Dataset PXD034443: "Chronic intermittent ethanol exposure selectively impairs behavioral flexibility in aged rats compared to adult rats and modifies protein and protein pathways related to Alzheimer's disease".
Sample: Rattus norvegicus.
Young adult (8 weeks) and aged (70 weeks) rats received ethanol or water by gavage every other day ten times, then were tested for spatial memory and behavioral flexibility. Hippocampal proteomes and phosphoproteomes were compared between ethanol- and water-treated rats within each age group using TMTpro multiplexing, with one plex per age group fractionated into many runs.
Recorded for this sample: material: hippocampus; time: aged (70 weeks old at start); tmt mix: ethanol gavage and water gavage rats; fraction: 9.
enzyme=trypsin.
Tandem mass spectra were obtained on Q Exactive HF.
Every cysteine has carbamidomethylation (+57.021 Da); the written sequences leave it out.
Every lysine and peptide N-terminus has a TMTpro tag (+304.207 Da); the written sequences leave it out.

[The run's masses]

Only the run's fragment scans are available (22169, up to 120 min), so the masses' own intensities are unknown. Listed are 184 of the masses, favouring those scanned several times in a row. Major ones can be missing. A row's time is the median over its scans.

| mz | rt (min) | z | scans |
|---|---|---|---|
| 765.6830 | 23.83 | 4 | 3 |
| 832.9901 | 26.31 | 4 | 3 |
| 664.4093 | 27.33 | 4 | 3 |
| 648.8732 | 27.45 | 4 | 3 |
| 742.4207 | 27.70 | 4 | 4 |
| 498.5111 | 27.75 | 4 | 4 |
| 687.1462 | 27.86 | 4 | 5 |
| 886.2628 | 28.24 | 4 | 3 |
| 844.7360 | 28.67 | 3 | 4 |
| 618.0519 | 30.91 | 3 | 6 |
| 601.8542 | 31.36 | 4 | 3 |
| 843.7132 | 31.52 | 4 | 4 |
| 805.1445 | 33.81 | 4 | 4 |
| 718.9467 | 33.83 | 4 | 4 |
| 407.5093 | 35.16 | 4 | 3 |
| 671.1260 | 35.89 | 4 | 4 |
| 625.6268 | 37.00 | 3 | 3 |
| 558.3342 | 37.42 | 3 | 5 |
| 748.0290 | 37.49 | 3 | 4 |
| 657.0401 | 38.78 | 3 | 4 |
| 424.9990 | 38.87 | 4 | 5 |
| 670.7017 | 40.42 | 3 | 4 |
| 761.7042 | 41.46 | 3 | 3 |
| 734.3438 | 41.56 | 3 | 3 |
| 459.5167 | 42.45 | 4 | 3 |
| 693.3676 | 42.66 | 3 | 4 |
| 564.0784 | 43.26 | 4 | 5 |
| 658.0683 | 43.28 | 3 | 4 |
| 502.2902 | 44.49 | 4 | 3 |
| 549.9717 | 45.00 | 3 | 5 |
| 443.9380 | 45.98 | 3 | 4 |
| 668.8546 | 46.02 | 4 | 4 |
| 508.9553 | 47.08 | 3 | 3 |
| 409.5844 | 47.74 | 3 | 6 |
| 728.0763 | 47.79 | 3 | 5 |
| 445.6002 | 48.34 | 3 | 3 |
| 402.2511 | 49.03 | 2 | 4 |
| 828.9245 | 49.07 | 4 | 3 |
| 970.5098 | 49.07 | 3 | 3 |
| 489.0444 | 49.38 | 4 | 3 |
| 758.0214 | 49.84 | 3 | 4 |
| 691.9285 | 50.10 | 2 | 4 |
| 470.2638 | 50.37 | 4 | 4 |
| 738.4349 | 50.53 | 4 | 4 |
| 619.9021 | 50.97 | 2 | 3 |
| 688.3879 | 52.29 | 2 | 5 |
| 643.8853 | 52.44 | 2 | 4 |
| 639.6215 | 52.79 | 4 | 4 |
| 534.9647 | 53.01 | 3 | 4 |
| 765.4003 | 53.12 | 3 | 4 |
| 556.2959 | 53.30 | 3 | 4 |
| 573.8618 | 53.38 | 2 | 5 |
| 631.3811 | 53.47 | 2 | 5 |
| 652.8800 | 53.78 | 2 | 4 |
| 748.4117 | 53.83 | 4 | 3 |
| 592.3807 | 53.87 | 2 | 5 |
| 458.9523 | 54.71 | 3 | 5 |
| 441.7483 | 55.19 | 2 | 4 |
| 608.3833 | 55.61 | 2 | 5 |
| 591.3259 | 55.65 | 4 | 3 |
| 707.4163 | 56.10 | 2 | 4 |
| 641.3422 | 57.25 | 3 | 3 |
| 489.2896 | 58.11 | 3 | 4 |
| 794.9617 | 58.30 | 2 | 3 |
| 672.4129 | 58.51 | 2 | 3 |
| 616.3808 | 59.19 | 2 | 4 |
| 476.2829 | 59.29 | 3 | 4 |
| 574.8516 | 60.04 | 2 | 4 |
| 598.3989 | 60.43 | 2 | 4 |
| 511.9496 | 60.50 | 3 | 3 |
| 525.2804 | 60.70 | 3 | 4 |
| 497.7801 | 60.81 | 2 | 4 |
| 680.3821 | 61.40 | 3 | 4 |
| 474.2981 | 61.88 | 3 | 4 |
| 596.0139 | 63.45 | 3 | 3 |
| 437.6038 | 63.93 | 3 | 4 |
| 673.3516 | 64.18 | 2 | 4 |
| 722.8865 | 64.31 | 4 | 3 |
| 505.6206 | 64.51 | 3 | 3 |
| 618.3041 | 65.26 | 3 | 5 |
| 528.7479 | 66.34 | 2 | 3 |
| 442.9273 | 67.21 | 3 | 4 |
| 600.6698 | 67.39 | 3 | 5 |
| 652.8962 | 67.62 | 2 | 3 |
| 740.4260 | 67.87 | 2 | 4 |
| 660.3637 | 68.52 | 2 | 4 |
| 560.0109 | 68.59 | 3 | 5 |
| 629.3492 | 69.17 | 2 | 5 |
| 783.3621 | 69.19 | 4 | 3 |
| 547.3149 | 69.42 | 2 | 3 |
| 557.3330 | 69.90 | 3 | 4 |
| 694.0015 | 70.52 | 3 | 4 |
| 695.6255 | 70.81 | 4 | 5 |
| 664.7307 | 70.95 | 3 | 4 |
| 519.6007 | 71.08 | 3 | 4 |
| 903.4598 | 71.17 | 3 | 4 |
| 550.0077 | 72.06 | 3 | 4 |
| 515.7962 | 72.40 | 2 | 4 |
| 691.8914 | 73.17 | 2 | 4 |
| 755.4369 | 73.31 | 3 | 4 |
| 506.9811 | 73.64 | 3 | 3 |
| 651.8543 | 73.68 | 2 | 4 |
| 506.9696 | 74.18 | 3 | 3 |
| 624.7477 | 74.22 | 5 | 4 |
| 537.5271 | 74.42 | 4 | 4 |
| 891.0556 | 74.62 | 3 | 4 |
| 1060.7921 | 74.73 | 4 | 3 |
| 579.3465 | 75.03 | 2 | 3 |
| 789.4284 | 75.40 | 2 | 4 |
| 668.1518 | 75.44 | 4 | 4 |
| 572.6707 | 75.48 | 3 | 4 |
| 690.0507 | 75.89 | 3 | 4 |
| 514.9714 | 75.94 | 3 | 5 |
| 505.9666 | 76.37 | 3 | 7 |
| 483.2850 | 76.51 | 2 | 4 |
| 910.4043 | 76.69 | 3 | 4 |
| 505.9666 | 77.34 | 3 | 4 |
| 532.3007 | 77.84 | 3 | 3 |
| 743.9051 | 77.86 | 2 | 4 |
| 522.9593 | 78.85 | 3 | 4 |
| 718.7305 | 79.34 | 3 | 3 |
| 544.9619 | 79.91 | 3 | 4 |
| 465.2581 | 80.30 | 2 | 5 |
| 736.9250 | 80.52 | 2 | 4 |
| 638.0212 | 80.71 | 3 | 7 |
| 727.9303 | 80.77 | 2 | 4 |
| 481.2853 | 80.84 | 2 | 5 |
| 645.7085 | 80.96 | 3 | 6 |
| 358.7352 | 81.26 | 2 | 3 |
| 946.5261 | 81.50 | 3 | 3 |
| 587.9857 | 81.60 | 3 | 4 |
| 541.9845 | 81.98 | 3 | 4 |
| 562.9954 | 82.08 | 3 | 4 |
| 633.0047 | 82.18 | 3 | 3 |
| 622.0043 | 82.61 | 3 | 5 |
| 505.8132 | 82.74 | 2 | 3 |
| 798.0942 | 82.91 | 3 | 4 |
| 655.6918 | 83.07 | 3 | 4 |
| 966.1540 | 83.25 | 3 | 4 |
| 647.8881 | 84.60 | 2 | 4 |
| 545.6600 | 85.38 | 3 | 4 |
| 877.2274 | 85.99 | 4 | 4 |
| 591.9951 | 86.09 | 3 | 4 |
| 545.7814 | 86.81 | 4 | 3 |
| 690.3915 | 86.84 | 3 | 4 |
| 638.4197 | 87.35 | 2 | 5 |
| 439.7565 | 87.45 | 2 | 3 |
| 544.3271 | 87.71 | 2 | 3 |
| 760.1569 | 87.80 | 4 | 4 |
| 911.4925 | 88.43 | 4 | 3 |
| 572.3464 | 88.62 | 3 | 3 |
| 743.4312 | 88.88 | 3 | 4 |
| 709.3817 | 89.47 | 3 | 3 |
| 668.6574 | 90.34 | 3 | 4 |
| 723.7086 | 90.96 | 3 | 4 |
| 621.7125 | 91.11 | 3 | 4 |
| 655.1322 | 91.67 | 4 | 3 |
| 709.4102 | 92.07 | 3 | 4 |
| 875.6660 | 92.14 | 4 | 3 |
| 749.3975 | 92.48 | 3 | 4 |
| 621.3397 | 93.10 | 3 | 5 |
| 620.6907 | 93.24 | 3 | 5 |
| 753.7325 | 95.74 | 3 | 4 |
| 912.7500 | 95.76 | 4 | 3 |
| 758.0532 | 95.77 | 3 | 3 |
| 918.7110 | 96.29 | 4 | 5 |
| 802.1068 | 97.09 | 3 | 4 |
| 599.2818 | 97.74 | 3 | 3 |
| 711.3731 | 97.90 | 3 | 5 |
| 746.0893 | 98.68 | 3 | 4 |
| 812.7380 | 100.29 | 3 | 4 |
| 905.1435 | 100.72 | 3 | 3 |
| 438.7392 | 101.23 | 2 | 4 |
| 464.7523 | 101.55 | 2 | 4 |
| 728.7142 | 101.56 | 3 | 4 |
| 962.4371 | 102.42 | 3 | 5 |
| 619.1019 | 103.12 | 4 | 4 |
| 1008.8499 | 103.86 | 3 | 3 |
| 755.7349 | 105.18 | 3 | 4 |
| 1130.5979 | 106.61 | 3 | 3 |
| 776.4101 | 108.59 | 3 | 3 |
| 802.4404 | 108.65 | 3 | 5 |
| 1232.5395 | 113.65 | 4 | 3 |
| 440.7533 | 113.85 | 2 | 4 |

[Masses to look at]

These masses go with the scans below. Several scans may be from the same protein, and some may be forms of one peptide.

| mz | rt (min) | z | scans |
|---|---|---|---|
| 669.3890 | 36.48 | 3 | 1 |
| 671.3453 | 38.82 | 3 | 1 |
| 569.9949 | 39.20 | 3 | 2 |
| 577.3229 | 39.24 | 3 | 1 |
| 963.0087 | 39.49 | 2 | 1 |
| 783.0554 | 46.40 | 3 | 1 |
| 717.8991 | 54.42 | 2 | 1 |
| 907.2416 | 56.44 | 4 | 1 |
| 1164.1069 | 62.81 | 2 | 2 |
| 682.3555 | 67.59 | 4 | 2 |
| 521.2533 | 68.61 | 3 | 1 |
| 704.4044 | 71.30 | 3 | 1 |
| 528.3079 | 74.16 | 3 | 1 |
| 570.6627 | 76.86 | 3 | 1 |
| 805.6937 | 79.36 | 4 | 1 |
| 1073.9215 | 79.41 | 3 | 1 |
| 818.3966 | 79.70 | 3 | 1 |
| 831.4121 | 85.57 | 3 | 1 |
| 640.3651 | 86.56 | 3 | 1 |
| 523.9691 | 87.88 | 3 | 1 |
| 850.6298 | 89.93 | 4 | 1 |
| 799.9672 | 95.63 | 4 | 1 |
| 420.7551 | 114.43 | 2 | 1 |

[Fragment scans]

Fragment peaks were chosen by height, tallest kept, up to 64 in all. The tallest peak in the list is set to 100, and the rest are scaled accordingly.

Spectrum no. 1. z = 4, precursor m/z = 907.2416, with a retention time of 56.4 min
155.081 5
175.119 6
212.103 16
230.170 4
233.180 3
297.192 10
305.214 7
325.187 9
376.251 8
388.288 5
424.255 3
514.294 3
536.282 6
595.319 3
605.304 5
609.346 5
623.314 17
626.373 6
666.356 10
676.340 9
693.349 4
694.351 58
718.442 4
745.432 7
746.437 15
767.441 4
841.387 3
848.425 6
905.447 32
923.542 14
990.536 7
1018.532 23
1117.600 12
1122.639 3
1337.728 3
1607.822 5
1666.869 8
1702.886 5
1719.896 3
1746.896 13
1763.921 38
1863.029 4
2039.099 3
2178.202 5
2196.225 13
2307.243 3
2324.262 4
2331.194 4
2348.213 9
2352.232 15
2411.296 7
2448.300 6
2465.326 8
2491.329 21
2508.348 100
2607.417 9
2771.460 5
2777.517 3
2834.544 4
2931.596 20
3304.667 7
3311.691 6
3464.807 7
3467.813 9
What each peak is: 155.081 (internal PG), 175.119 (y1), 212.103 (internal PGG), 305.214 (tag ion), 325.187 (internal PGGL), 376.251 (b1), 424.255 (internal PGGLV), 536.282 (b2), 595.319 (a3), 605.304 (b3-H2O), 609.346 (y5-NH3), 623.314 (b3), 626.373 (y5), 666.356 (a4), 676.340 (b4-H2O), 694.351 (b4), 746.437 (internal PSEK), 848.425 (b6), 905.447 (b7), 923.542 (y8), 990.536 (a8), 1018.532 (b8), 1117.600 (b9), 1122.639 (y10), 1337.728 (y12), 1666.869 (y15), 1746.896 (y16-NH3), 1763.921 (y16), 1863.029 (b13), 2178.202 (y17-H2O), 2196.225 (y17), 2307.243 (y18-H2O), 2491.329 (y20-H2O)
Top candidate: ACSAPGGLVPSEKPPTMSQAQPSIPRPTR (prob. 99%)
Protein: C2CD2-like (C2cd2l, F7EUW3)

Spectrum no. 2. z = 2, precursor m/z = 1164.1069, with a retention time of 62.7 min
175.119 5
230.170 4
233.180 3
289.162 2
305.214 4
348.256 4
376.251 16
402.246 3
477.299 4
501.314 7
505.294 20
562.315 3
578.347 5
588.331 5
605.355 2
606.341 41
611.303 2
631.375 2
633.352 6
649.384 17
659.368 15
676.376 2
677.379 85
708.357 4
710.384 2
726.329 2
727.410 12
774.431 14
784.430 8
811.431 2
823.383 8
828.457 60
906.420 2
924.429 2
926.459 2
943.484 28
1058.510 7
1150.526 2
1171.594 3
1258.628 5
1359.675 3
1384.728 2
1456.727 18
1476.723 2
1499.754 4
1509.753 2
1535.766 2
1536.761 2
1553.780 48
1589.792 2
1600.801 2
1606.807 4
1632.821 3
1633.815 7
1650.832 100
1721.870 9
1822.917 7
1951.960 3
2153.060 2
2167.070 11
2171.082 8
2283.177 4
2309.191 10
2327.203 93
What each peak is: 175.119 (y1), 289.162 (y2), 305.214 (tag ion), 348.256 (a1), 376.251 (b1), 402.246 (y3), 477.299 (a2), 501.314 (y4), 505.294 (b2), 578.347 (a3), 588.331 (b3-H2O), 606.341 (b3), 611.303 (internal PPTSID), 649.384 (a4), 659.368 (b4-H2O), 677.379 (b4), 710.384 (y6-NH3), 727.410 (y6), 774.431 (b5), 811.431 (y7-NH3), 828.457 (y7), 926.459 (y8-NH3), 943.484 (y8), 1058.510 (y9), 1171.594 (y10), 1258.628 (y11), 1359.675 (y12), 1384.728 (b11), 1456.727 (y13), 1499.754 (b12), 1535.766 (y14-H2O), 1536.761 (y14-NH3), 1553.780 (y14), 1600.801 (b13), 1632.821 (y15-H2O), 1633.815 (y15-NH3), 1650.832 (y15), 1721.870 (y16), 1822.917 (y17), 1951.960 (y18), 2327.203 (prec)
Top candidate: AETAPPPTSIDDTPEVLNR (prob. 99%)
Protein: Phosphatidate cytidylyltransferase 2 (Cds2, Q91XU8)

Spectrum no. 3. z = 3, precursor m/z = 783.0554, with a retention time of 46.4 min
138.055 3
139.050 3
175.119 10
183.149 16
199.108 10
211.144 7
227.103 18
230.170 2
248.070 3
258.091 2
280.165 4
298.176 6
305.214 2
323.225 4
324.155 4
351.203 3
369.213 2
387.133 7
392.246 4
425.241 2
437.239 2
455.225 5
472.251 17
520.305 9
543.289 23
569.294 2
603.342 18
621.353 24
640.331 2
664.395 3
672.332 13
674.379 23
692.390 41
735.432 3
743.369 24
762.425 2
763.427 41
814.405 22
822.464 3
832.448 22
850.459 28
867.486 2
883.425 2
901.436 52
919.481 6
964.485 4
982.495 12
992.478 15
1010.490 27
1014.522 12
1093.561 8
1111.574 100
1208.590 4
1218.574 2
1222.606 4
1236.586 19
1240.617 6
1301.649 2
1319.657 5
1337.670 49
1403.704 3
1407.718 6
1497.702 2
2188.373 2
What each peak is: 175.119 (y1), 183.149 (internal PL-CO), 199.108 (internal PE-CO), 211.144 (internal PL), 227.103 (internal PE), 248.070 (internal SC), 258.091 (internal CP), 280.165 (internal PLS-H2O), 298.176 (internal PLS), 305.214 (tag ion), 324.155 (internal PEP), 369.213 (internal PLSA), 387.133 (internal CPE), 392.246 (b1), 437.239 (internal PEPL), 455.225 (y4-NH3), 472.251 (y4), 520.305 (b2), 543.289 (y5), 569.294 (internal PLSAAE), 603.342 (b3-H2O), 621.353 (b3), 664.395 (a4), 672.332 (y6), 674.379 (b4-H2O), 692.390 (b4), 735.432 (a5), 743.369 (y7), 763.427 (b5), 814.405 (y8), 822.464 (a6), 832.448 (b6-H2O), 850.459 (b6), 883.425 (y9-H2O), 901.436 (y9), 982.495 (a7), 992.478 (b7-H2O), 1010.490 (b7), 1014.522 (y10), 1093.561 (y11-H2O), 1111.574 (y11), 1208.590 (a9), 1218.574 (b9-H2O), 1222.606 (y12-H2O), 1236.586 (b9), 1240.617 (y12), 1319.657 (y13-H2O), 1337.670 (y13), 1497.702 (y14)
Top candidate: SQTAASCPEPLSAAEAPAER (prob. 99%)
Protein: Transmembrane protein 229A (Tmem229a, A0ABK0LBW2)

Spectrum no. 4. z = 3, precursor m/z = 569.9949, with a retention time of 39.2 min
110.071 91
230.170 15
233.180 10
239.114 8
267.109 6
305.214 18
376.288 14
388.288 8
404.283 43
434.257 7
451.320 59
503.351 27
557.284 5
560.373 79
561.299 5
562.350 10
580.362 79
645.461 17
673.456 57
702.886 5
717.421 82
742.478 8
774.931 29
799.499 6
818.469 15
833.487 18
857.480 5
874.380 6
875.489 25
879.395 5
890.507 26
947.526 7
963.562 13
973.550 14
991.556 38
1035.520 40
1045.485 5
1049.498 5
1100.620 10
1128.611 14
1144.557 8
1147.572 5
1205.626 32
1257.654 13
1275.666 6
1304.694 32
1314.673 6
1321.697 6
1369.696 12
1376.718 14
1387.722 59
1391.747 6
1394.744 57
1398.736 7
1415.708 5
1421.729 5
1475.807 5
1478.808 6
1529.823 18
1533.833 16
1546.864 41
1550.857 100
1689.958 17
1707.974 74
What each peak is: 110.071 (imm H), 239.114 (internal TH), 267.109 (internal HE), 305.214 (tag ion), 376.288 (a1), 404.283 (b1), 451.320 (y1), 503.351 (b2), 560.373 (b3), 562.350 (y2-H2O), 580.362 (y2), 645.461 (a4), 673.456 (b4), 717.421 (y3), 818.469 (y4), 833.487 (b5), 857.480 (y5-H2O), 875.489 (y5), 890.507 (b6), 963.562 (a7), 973.550 (b7-H2O), 991.556 (b7), 1035.520 (y6), 1100.620 (a8), 1128.611 (b8), 1205.626 (y8), 1257.654 (b9), 1304.694 (y9), 1707.974 (prec)
Top candidate: VVGICGTHEK (prob. 99%)
Protein: Prostaglandin reductase 2 (Ptgr2, Q5BK81)

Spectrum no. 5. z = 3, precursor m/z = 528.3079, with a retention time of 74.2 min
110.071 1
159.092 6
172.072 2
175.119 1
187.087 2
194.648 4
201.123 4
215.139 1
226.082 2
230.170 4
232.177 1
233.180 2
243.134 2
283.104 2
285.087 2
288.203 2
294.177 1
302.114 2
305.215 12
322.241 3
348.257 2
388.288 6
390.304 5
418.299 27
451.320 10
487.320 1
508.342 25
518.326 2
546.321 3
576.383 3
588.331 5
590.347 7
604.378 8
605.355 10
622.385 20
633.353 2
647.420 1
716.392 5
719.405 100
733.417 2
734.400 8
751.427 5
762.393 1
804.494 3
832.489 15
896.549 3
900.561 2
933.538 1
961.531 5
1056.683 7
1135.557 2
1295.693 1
What each peak is: 159.092 (imm W), 172.072 (internal NG), 215.139 (internal LE-CO), 243.134 (internal LE), 302.114 (internal WD), 305.215 (tag ion), 390.304 (a1), 418.299 (b1), 451.320 (y1), 508.342 (y2), 576.383 (a2), 604.378 (b2), 605.355 (y3-NH3), 622.385 (y3), 719.405 (b3), 733.417 (y4-H2O), 734.400 (y4-NH3), 751.427 (y4), 804.494 (a4), 832.489 (b4), 933.538 (a5), 961.531 (b5)
Top candidate: LWDLENGK (prob. 99%)
Protein: Superkiller complex protein 8 (Skic8, Q4V7A0)

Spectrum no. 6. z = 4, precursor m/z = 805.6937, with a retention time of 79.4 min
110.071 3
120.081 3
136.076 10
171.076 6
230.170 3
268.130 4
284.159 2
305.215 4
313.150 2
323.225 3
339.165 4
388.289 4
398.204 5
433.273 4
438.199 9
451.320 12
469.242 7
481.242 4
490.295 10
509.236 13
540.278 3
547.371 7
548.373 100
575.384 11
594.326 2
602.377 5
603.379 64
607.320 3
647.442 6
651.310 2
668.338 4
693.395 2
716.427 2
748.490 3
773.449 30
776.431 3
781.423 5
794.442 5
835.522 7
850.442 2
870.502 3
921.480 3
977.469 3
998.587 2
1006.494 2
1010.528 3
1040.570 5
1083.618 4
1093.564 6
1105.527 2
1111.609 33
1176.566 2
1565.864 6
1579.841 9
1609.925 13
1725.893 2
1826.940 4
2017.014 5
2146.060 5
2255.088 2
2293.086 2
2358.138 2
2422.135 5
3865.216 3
What each peak is: 136.076 (imm Y), 171.076 (internal P(+15.99)G), 268.130 (internal P(+15.99)GP), 284.159 (internal GLP(+15.99)), 305.215 (tag ion), 339.165 (internal PP(+15.99)GA), 398.204 (internal P(+15.99)GLN), 433.273 (b1), 438.199 (internal P(+15.99)GPP(+15.99)G), 451.320 (y1), 469.242 (internal P(+15.99)GLNA), 490.295 (b2), 509.236 (internal P(+15.99)GPP(+15.99)GA), 540.278 (internal P(+15.99)GLNAA), 548.373 (y2), 575.384 (a3), 603.379 (b3), 647.442 (y3), 716.427 (b4), 748.490 (y4), 773.449 (b5), 835.522 (y5), 870.502 (b6), 998.587 (y6), 1040.570 (b8), 1083.618 (a9), 1111.609 (b9), 1579.841 (b14)
Top candidate: QGLP(+15.99)GPP(+15.99)GAP(+15.99)GLNAAGAISAATYSTVPK (prob. 75%)
Protein: Complement C1q like 3 (C1ql3, A0ABK0LS50), if the peptide is right

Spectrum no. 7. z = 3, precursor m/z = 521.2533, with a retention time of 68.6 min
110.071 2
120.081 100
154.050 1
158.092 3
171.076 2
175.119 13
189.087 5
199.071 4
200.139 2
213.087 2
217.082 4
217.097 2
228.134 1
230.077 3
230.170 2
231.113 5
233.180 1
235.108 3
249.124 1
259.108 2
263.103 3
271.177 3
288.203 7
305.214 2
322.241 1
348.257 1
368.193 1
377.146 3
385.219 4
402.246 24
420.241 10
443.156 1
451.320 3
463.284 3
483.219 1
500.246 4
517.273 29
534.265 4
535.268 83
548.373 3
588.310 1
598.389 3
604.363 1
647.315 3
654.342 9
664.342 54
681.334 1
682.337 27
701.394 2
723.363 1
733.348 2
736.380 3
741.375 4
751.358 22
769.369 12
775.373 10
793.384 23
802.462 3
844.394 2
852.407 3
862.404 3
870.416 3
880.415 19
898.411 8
What each peak is: 120.081 (imm F), 158.092 (y1-NH3), 175.119 (y1), 189.087 (internal SE-CO), 199.071 (internal SE-H2O), 200.139 (internal NL-CO), 217.082 (internal SE), 217.097 (internal FS-H2O), 228.134 (internal NL), 230.077 (internal DN), 235.108 (internal FS), 263.103 (internal DF), 271.177 (y2-NH3), 288.203 (y2), 305.214 (tag ion), 377.146 (internal FDN), 385.219 (y3-NH3), 402.246 (y3), 420.241 (b1), 500.246 (y4-NH3), 517.273 (y4), 535.268 (b2), 647.315 (y5-NH3), 654.342 (a3), 664.342 (y5), 682.337 (b3), 741.375 (a4), 751.358 (b4-H2O), 769.369 (b4), 775.373 (y6-H2O), 793.384 (y6), 862.404 (y7-H2O), 870.416 (a5), 880.415 (y7), 898.411 (b5)
Top candidate: DDFSEFDNLR (prob. 99%)
Protein: Epsin-2 (Epn2, Q9Z1Z3)

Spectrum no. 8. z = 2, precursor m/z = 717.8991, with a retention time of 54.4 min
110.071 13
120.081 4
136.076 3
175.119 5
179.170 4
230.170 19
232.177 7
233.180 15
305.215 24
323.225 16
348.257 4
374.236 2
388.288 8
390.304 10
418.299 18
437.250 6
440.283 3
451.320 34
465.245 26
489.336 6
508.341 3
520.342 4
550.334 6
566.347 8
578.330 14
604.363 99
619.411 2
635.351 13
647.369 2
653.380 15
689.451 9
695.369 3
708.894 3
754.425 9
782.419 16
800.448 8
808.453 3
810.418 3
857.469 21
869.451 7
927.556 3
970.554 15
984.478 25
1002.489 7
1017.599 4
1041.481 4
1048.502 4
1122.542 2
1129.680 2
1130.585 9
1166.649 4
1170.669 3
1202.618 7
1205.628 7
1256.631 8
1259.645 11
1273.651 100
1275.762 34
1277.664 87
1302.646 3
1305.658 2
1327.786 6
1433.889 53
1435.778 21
What each peak is: 120.081 (imm F), 305.215 (tag ion), 437.250 (a1), 451.320 (y1), 465.245 (b1), 550.334 (a2), 566.347 (y2), 578.330 (b2), 635.351 (b3), 653.380 (y3), 708.894 (prec-H2O^2), 754.425 (a4), 782.419 (b4), 800.448 (y4), 857.469 (y5), 869.451 (b5), 970.554 (y6), 984.478 (b6)
Top candidate: CLGFSDK (prob. 99%)
Protein: Multifunctional protein CAD (Cad, A0A8I5ZMM2)

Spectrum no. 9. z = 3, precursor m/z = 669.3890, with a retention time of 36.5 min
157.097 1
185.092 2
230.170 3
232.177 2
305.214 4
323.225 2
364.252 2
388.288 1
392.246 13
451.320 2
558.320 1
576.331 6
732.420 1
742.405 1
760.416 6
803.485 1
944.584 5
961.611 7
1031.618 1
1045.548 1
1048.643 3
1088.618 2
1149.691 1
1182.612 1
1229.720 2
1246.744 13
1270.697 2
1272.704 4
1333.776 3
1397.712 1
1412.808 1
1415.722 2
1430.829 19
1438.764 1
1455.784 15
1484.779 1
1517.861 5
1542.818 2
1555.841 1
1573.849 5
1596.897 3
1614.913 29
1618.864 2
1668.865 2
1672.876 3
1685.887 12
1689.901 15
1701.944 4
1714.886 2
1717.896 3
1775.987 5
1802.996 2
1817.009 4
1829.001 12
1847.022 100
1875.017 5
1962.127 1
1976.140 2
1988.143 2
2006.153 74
What each peak is: 305.214 (tag ion), 364.252 (a1), 392.246 (b1), 451.320 (y1), 558.320 (b3-H2O), 576.331 (b3), 732.420 (a5), 742.405 (b5-H2O), 760.416 (b5), 944.584 (y6-NH3), 961.611 (y6), 1031.618 (y7-NH3), 1045.548 (b8), 1048.643 (y7), 1149.691 (y8), 1229.720 (y9-NH3), 1246.744 (y9), 1333.776 (y10), 1412.808 (y11-H2O), 1430.829 (y11), 1517.861 (y12), 1555.841 (b13), 1596.897 (y13-H2O), 1614.913 (y13), 2006.153 (prec)
Top candidate: SPSPSPTSPGSLRK (prob. 99%)
Protein: Serine/threonine-protein kinase DCLK1 (Dclk1, O08875)

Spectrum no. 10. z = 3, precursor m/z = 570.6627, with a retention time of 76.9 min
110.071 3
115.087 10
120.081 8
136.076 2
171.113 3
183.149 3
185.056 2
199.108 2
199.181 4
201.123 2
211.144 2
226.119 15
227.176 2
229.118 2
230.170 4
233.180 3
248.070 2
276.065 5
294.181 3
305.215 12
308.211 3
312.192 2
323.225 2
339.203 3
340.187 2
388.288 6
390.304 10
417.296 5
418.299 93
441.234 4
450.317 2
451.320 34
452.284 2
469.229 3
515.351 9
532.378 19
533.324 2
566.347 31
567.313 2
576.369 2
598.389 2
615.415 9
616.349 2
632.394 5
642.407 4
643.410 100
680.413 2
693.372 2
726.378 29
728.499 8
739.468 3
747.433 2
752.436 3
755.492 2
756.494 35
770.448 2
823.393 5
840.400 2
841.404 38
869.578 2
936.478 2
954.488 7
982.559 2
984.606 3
What each peak is: 199.181 (internal LL-CO), 201.123 (internal LD-CO), 226.119 (internal PQ), 227.176 (internal LL), 229.118 (internal LD), 248.070 (internal DC-CO), 276.065 (internal DC), 305.215 (tag ion), 339.203 (internal PQL), 390.304 (a1), 418.299 (b1), 451.320 (y1), 452.284 (internal PQLL), 515.351 (b2), 566.347 (y2), 567.313 (internal PQLLD), 615.415 (a3), 643.410 (b3), 726.378 (y3), 728.499 (a4), 739.468 (b4-NH3), 756.494 (b4), 823.393 (y4-H2O), 841.404 (y4), 869.578 (b5), 936.478 (y5-H2O), 954.488 (y5), 984.606 (b6)
Top candidate: LPQLLDCDK (prob. 99%)
Protein: Polypeptide N-acetylgalactosaminyltransferase (Galnt17, A0A9K3Y768)

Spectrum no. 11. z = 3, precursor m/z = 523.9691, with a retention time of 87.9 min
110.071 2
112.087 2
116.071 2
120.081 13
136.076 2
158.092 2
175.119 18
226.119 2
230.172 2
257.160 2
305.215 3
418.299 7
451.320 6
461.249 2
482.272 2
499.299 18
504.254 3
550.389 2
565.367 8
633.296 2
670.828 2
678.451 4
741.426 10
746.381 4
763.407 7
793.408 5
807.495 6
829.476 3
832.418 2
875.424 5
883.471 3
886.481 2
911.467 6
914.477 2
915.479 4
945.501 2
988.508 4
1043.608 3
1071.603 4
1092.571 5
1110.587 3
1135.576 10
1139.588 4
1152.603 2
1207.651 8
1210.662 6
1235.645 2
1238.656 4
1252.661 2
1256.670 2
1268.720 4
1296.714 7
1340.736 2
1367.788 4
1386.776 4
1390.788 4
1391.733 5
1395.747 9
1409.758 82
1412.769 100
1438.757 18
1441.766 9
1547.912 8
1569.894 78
What each peak is: 112.087 (imm R-NH3), 120.081 (imm F), 158.092 (y1-NH3), 175.119 (y1), 257.160 (y2-NH3), 305.215 (tag ion), 418.299 (b1), 482.272 (y4-NH3), 499.299 (y4), 565.367 (b2), 678.451 (b3), 741.426 (y6), 829.476 (b4), 875.424 (y7-NH3), 988.508 (y8-NH3), 1043.608 (a6), 1071.603 (b6), 1135.576 (y9-NH3), 1152.603 (y9), 1268.720 (a8), 1296.714 (b8), 1569.894 (prec)
Top candidate: LFLELEPQVR with a sodium ion in place of a proton (+21.982 Da) (unlocalised) (prob. 90%)
Protein: COP9 signalosome complex subunit 1 (Gps1, P97834)

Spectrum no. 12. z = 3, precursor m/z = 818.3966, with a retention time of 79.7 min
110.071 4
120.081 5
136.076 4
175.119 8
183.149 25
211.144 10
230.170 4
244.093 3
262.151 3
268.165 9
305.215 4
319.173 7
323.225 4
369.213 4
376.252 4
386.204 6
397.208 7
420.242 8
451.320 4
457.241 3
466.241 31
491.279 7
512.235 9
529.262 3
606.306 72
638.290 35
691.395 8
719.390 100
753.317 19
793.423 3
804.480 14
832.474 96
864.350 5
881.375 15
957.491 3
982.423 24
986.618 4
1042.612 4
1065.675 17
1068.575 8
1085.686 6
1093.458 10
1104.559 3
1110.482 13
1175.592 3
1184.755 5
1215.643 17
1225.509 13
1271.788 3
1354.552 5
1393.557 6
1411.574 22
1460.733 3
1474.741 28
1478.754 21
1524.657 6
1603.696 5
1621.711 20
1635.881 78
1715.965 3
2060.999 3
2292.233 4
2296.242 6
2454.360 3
What each peak is: 120.081 (imm F), 175.119 (y1), 183.149 (internal LP-CO), 211.144 (internal LP), 244.093 (internal DQ), 262.151 (y2), 268.165 (internal PLG), 305.215 (tag ion), 319.173 (y3), 376.252 (b1), 397.208 (internal PLGE), 466.241 (y4), 491.279 (b2), 512.235 (internal PLGED), 606.306 (b3), 638.290 (y6), 691.395 (a4), 719.390 (b4), 753.317 (y7), 804.480 (a5), 832.474 (b5), 864.350 (y8-NH3), 881.375 (y8), 982.423 (y9), 1042.612 (b7), 1093.458 (y10-NH3), 1110.482 (y10), 1225.509 (y11), 1354.552 (y12), 1393.557 (y13-H2O), 1411.574 (y13), 1524.657 (y14), 1603.696 (y15-H2O), 1621.711 (y15)
Top candidate: ADDLLPLGEDQTQDGDFGSR (prob. 99%)
Protein: U4/U6.U5 tri-snRNP-associated protein 1 (Sart1, Q5XIW8)

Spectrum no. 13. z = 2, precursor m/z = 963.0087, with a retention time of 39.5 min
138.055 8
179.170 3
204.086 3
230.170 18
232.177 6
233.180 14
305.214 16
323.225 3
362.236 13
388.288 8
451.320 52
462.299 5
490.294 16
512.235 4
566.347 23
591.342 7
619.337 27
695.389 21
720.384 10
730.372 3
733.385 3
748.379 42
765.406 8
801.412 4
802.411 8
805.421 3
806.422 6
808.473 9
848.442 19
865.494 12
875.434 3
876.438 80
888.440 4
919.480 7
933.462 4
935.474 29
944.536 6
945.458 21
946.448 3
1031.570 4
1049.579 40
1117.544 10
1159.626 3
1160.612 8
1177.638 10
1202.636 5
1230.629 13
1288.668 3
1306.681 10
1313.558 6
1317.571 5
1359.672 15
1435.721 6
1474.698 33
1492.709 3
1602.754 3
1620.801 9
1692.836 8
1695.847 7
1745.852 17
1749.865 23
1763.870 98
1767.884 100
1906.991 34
What each peak is: 305.214 (tag ion), 362.236 (b1), 451.320 (y1), 462.299 (a2), 490.294 (b2), 512.235 (internal PGLED), 566.347 (y2), 591.342 (a3), 619.337 (b3), 695.389 (y3), 720.384 (a4), 730.372 (b4-H2O), 748.379 (b4), 808.473 (y4), 848.442 (a5), 865.494 (y5), 876.438 (b5), 944.536 (y6-H2O), 945.458 (b6-H2O), 946.448 (b6-NH3), 1031.570 (y7-H2O), 1049.579 (y7), 1117.544 (b8), 1159.626 (y8-H2O), 1160.612 (y8-NH3), 1177.638 (y8), 1202.636 (a9), 1230.629 (b9), 1288.668 (y9-H2O), 1306.681 (y9), 1359.672 (b10), 1435.721 (y10), 1474.698 (b11)
Top candidate: GQEEQSPGLEDK (prob. 99%)
Protein: Reticulon-1 (Rtn1, Q64548)

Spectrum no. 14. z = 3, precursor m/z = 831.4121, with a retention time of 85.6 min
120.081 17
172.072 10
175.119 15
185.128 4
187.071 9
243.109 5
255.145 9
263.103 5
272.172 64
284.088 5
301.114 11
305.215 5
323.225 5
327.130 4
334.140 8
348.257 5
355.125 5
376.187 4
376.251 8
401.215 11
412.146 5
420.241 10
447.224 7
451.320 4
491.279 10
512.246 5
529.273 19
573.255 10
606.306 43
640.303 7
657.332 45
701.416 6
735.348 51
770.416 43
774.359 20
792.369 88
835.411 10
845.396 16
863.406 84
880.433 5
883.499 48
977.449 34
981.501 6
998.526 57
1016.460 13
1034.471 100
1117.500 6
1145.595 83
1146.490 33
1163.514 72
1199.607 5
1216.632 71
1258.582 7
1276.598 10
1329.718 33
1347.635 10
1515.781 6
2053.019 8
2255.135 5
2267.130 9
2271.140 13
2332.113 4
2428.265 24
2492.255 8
What each peak is: 120.081 (imm F), 172.072 (internal NG), 175.119 (y1), 185.128 (internal LA), 187.071 (internal AD), 243.109 (internal GAN), 255.145 (y2-NH3), 263.103 (internal FD), 272.172 (y2), 301.114 (internal NGE), 305.215 (tag ion), 334.140 (internal AFD), 376.187 (internal FDL), 401.215 (y3), 420.241 (b1), 447.224 (internal LAFD), 491.279 (b2), 512.246 (y4-NH3), 529.273 (y4), 606.306 (b3), 640.303 (y5-NH3), 657.332 (y5), 735.348 (b4), 770.416 (y6), 774.359 (b5-H2O), 792.369 (b5), 835.411 (a6), 845.396 (b6-H2O), 863.406 (b6), 883.499 (y7), 977.449 (b7), 981.501 (y8-NH3), 998.526 (y8), 1016.460 (b8-H2O), 1034.471 (b8), 1145.595 (y9), 1146.490 (b9-NH3), 1163.514 (b9), 1199.607 (y10-NH3), 1216.632 (y10), 1258.582 (b10-H2O), 1276.598 (b10), 1329.718 (y11), 1347.635 (b11), 1515.781 (y13)
Top candidate: DADEGANGELAFDLLQQEPR (prob. 99%)
Protein: Protocadherin-8 (Pcdh8, D3ZE55)

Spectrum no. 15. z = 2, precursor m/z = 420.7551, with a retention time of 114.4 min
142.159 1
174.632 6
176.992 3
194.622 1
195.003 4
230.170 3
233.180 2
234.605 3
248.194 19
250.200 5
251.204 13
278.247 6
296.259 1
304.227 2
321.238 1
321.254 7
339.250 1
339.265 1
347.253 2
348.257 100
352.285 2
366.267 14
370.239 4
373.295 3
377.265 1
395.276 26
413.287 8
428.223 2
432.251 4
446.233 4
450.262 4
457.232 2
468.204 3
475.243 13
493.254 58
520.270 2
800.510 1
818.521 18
What each peak is: none
Top candidate: no reliable match

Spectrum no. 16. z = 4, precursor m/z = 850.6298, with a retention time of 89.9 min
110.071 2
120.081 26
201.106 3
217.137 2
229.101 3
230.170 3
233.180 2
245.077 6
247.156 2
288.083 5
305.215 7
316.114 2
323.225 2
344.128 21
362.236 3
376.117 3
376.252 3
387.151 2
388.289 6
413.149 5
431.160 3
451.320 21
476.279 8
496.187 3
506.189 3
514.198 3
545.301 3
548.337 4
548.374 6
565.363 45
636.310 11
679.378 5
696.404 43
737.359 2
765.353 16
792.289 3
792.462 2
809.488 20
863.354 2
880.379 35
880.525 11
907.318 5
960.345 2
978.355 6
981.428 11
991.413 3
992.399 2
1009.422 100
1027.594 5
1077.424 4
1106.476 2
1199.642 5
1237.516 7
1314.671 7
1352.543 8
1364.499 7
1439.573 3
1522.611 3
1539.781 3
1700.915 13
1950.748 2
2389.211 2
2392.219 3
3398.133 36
What each peak is: 120.081 (imm F), 201.106 (internal PM-CO), 229.101 (internal PM), 245.077 (internal ED), 288.083 (internal DGD), 305.215 (tag ion), 316.114 (internal EDA), 344.128 (internal PMD), 362.236 (b1), 376.117 (internal MED), 387.151 (internal VDGD), 431.160 (internal PMDS), 451.320 (y1), 476.279 (b2), 548.337 (y2-NH3), 565.363 (y2), 636.310 (b3), 679.378 (y3-NH3), 696.404 (y3), 737.359 (a4), 765.353 (b4), 792.462 (y4-NH3), 809.488 (y4), 863.354 (b5-NH3), 880.379 (b5), 880.525 (y5), 981.428 (a6), 991.413 (b6-H2O), 992.399 (b6-NH3), 1009.422 (b6), 1027.594 (y6), 1106.476 (b7), 1199.642 (y8), 1237.516 (b8), 1314.671 (y9), 1352.543 (b9), 1439.573 (b10), 1522.611 (b11-H2O)
Top candidate: GNCEDEPMDSTMEDAVDGDFALMNK (prob. 99%)
Protein: Arginyl-tRNA--protein transferase 1 (Ate1, A0A8I6AL43)

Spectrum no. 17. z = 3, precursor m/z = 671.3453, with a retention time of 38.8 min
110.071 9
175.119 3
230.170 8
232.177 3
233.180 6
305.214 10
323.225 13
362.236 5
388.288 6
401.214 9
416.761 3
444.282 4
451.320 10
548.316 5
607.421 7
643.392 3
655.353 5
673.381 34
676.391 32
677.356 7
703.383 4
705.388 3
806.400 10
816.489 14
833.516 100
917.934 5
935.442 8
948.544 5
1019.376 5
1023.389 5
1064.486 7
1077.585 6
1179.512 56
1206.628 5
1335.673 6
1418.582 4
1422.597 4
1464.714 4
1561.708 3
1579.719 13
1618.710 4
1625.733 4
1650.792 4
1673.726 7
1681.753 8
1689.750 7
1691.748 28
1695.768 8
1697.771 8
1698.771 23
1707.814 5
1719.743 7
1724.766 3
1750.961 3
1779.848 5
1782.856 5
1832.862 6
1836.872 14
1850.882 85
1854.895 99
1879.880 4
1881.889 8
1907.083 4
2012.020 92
What each peak is: 305.214 (tag ion), 362.236 (b1), 451.320 (y1), 548.316 (b2), 607.421 (y2), 677.356 (b3), 806.400 (b4), 816.489 (y4-NH3), 833.516 (y4), 935.442 (b5), 948.544 (y5), 1064.486 (b6), 1077.585 (y6), 1179.512 (b7), 1206.628 (y7), 1335.673 (y8), 1464.714 (y9), 1561.708 (b10), 1650.792 (y10), 2012.020 (prec)
Top candidate: GWEEEEDPERK (prob. 99%)
Protein: U4/U6.U5 tri-snRNP-associated protein 1 (Sart1, Q5XIW8)

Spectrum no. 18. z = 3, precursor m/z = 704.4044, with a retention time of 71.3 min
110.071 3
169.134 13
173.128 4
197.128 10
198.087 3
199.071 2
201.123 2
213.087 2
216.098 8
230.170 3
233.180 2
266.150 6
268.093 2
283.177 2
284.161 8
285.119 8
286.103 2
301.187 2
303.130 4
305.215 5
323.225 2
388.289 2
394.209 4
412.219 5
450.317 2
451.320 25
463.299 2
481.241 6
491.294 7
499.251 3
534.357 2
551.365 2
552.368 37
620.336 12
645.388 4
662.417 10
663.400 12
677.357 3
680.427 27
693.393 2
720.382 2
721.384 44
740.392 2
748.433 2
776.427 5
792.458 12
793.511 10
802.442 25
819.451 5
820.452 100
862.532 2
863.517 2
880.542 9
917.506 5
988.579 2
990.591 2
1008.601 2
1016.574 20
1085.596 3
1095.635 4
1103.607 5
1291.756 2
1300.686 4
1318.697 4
What each peak is: 169.134 (internal VP-CO), 173.128 (internal TV-CO), 197.128 (internal VP), 198.087 (internal SQ-H2O), 201.123 (internal TV), 216.098 (internal SQ), 266.150 (internal PVS-H2O), 284.161 (internal PVS), 285.119 (internal SQS-H2O), 303.130 (internal SQS), 305.215 (tag ion), 412.219 (internal PVSQ), 451.320 (y1), 463.299 (a1), 491.294 (b1), 499.251 (internal PVSQS), 534.357 (y2-H2O), 552.368 (y2), 620.336 (b2), 662.417 (y3-H2O), 663.400 (y3-NH3), 680.427 (y3), 693.393 (a3), 721.384 (b3), 792.458 (a4), 793.511 (y4), 802.442 (b4-H2O), 820.452 (b4), 862.532 (y5-H2O), 863.517 (y5-NH3), 880.542 (y5), 917.506 (b5), 988.579 (a6), 990.591 (y6-H2O), 1008.601 (y6), 1016.574 (b6), 1085.596 (b7-H2O), 1095.635 (y7), 1103.607 (b7), 1291.756 (y9), 1300.686 (b9-H2O), 1318.697 (b9)
Top candidate: WETVPVSQSLQTK (prob. 99%)
Protein: Vacuolar protein-sorting-associated protein 36 (Vps36, P0C0A2)

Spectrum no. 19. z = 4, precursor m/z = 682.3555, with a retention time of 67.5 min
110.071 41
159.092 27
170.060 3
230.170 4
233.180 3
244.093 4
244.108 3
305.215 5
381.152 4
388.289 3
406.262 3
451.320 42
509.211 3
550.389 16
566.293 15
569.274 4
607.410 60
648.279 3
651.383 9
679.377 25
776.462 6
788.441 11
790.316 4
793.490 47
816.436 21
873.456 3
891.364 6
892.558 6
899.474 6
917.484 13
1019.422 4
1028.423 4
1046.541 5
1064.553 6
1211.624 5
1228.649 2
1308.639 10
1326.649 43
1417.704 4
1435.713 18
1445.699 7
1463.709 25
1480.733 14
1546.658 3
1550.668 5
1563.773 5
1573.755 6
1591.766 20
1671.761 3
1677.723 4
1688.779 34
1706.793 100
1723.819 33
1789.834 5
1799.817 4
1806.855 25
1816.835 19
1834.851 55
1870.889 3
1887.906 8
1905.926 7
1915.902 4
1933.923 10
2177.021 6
What each peak is: 110.071 (imm H), 159.092 (imm W), 244.093 (internal QD), 244.108 (internal WG), 305.215 (tag ion), 381.152 (internal DHQ), 406.262 (b1), 451.320 (y1), 509.211 (internal HQDQ), 550.389 (y2), 566.293 (b2), 607.410 (y3), 651.383 (a3), 679.377 (b3), 776.462 (y4-NH3), 788.441 (a4), 793.490 (y4), 816.436 (b4), 892.558 (y5), 899.474 (b5-H2O), 917.484 (b5), 1046.541 (b6-H2O), 1064.553 (b6), 1211.624 (b7), 1308.639 (b8-H2O), 1326.649 (b8), 1435.713 (a9), 1445.699 (b9-H2O), 1463.709 (b9), 1563.773 (a10), 1573.755 (b10-H2O), 1591.766 (b10), 1688.779 (b11-H2O), 1706.793 (b11), 1806.855 (a12), 1816.835 (b12-H2O), 1834.851 (b12), 1905.926 (a13), 1915.902 (b13-H2O), 1933.923 (b13), 2177.021 (b15)
Top candidate: TCIHTFFDHQDQVWGVK (prob. 99%)
Protein: Superkiller complex protein 8 (Skic8, Q4V7A0)

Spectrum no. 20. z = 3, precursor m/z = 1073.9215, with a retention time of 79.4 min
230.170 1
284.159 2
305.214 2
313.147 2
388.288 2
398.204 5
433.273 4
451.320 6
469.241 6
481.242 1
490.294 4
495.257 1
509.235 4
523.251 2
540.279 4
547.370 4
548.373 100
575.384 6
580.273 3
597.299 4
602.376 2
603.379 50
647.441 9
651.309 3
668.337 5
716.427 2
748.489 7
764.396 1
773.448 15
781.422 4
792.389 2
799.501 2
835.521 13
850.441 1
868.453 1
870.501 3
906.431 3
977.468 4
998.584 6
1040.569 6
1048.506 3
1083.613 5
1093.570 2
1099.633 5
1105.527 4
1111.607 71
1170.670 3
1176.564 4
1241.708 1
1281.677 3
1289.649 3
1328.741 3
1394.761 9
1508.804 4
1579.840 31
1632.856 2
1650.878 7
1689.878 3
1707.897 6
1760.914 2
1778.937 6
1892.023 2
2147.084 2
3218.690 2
What each peak is: 284.159 (internal GLP(+15.99)), 305.214 (tag ion), 398.204 (internal P(+15.99)GLN), 433.273 (b1), 451.320 (y1), 469.241 (internal P(+15.99)GLNA), 490.294 (b2), 509.235 (internal P(+15.99)GPP(+15.99)GA), 540.279 (internal P(+15.99)GLNAA), 548.373 (y2), 575.384 (a3), 603.379 (b3), 647.441 (y3), 716.427 (b4), 748.489 (y4), 773.448 (b5), 835.521 (y5), 870.501 (b6), 998.584 (y6), 1040.569 (b8), 1083.613 (a9), 1099.633 (y7), 1111.607 (b9), 1170.670 (y8), 1241.708 (y9), 1281.677 (b11), 1328.741 (y10), 1394.761 (b12), 1508.804 (b13), 1579.840 (b14), 1632.856 (b15-H2O), 1650.878 (b15), 1689.878 (b16-H2O), 1707.897 (b16), 1760.914 (b17-H2O), 1778.937 (b17), 1892.023 (b18)
Top candidate: QGLP(+15.99)GPP(+15.99)GAP(+15.99)GLNAAGAISAATYSTVPK (prob. 75%)
Protein: Complement C1q like 3 (C1ql3, A0ABK0LS50), if the peptide is right

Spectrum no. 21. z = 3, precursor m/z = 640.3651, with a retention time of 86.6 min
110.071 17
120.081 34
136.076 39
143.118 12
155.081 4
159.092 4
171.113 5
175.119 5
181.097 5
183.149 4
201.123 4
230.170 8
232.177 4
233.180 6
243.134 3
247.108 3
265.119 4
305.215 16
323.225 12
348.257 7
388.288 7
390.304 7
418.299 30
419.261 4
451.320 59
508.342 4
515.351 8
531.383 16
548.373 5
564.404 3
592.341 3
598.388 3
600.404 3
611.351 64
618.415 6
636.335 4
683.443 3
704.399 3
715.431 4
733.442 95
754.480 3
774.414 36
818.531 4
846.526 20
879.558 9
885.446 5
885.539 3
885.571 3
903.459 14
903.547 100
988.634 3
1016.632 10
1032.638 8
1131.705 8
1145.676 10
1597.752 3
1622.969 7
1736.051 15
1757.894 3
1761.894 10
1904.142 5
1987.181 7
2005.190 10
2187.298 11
What each peak is: 136.076 (imm Y), 143.118 (internal IG-CO), 171.113 (internal IG), 201.123 (internal LS), 243.134 (internal LE), 305.215 (tag ion), 390.304 (a1), 418.299 (b1), 451.320 (y1), 531.383 (b2), 600.404 (b3-H2O), 611.351 (y2), 618.415 (b3), 715.431 (b4-H2O), 733.442 (b4), 774.414 (y3), 818.531 (a5), 846.526 (b5), 885.446 (y4-H2O), 885.539 (b6-H2O), 903.459 (y4), 903.547 (b6), 988.634 (a7), 1016.632 (b7), 1145.676 (b8)
Top candidate: ILSDIGLEYCK (prob. 99%)
Protein: Activity-dependent neuroprotector homeobox protein (Adnp, Q9JKL8)

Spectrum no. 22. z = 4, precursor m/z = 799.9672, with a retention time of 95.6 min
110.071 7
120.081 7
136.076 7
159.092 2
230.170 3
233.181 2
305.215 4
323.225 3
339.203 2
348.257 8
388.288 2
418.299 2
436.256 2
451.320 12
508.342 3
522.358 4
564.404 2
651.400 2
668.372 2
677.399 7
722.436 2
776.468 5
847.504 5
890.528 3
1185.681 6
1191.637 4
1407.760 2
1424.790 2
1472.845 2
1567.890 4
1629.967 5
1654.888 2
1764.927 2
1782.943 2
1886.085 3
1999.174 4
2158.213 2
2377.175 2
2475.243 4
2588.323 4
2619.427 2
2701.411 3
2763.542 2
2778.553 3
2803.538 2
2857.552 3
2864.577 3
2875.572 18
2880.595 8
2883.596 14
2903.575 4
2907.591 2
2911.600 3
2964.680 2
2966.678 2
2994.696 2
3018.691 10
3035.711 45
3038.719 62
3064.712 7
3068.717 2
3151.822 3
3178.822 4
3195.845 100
What each peak is: none
Top candidate: no peptide assigned

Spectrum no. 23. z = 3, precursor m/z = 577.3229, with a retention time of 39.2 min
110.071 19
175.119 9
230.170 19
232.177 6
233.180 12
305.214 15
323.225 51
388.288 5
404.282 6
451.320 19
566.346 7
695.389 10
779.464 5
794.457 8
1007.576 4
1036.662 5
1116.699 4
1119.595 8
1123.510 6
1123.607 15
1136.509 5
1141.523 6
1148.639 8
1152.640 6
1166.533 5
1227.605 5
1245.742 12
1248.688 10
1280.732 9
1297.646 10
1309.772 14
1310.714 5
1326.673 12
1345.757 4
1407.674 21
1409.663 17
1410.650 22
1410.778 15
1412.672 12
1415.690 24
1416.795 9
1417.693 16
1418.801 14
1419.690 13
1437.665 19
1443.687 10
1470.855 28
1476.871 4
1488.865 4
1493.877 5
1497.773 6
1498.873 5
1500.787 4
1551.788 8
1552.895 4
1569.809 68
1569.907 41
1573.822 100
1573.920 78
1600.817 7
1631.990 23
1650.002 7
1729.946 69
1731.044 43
What each peak is: none
Top candidate: none found

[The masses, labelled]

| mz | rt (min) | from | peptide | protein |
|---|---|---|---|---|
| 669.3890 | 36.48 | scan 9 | SPSPSPTSPGSLRK | Dclk1 |
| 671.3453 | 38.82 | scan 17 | GWEEEEDPERK | Sart1 |
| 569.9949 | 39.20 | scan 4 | VVGICGTHEK | Ptgr2 |
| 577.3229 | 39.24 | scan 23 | not assigned | - |
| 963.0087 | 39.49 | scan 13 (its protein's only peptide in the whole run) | GQEEQSPGLEDK | Rtn1 (rests on one peptide) |
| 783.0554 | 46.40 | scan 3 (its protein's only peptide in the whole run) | SQTAASCPEPLSAAEAPAER | Tmem229a (rests on one peptide) |
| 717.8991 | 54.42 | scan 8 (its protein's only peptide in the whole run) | CLGFSDK | Cad (rests on one peptide) |
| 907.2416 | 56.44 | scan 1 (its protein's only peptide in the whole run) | ACSAPGGLVPSEKPPTMSQAQPSIPRPTR | C2cd2l (rests on one peptide) |
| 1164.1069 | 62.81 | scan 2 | AETAPPPTSIDDTPEVLNR | Cds2 |
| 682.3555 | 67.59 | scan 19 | TCIHTFFDHQDQVWGVK | Skic8 |
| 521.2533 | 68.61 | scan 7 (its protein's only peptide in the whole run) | DDFSEFDNLR | Epn2 (rests on one peptide) |
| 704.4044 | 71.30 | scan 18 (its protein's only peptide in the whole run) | WETVPVSQSLQTK | Vps36 (rests on one peptide) |
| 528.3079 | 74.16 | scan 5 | LWDLENGK | Skic8 |
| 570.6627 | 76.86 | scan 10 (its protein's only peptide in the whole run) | LPQLLDCDK | Galnt17 (rests on one peptide) |
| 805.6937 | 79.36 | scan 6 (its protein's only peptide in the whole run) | QGLP(+15.99)GPP(+15.99)GAP(+15.99)GLNAAGAISAATYSTVPK (uncertain) | C1ql3, if the peptide is right (rests on one peptide) |
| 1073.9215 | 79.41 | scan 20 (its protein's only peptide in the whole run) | QGLP(+15.99)GPP(+15.99)GAP(+15.99)GLNAAGAISAATYSTVPK (uncertain) | C1ql3, if the peptide is right (rests on one peptide) |
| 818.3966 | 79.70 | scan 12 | ADDLLPLGEDQTQDGDFGSR | Sart1 |
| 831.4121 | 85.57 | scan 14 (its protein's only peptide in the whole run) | DADEGANGELAFDLLQQEPR | Pcdh8 (rests on one peptide) |
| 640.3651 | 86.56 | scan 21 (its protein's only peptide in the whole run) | ILSDIGLEYCK | Adnp (rests on one peptide) |
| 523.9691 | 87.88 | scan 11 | LFLELEPQVR, carrying a sodium ion in place of a proton (+21.982 Da) at an undetermined site | Gps1 |
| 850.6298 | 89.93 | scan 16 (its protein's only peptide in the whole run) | GNCEDEPMDSTMEDAVDGDFALMNK | Ate1 (rests on one peptide) |
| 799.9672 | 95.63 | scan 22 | not assigned | - |
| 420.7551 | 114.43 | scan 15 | not assigned | - |

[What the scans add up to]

- Scans 5 and 19: 2 peptides of Superkiller complex protein 8 (Skic8, Q4V7A0). These scans cover residues 90-97 and 265-281 of its 305 residues.
- Scans 12 and 17: 2 peptides of U4/U6.U5 tri-snRNP-associated protein 1 (Sart1, Q5XIW8). These scans cover residues 420-439 and 544-554 of its 806 residues.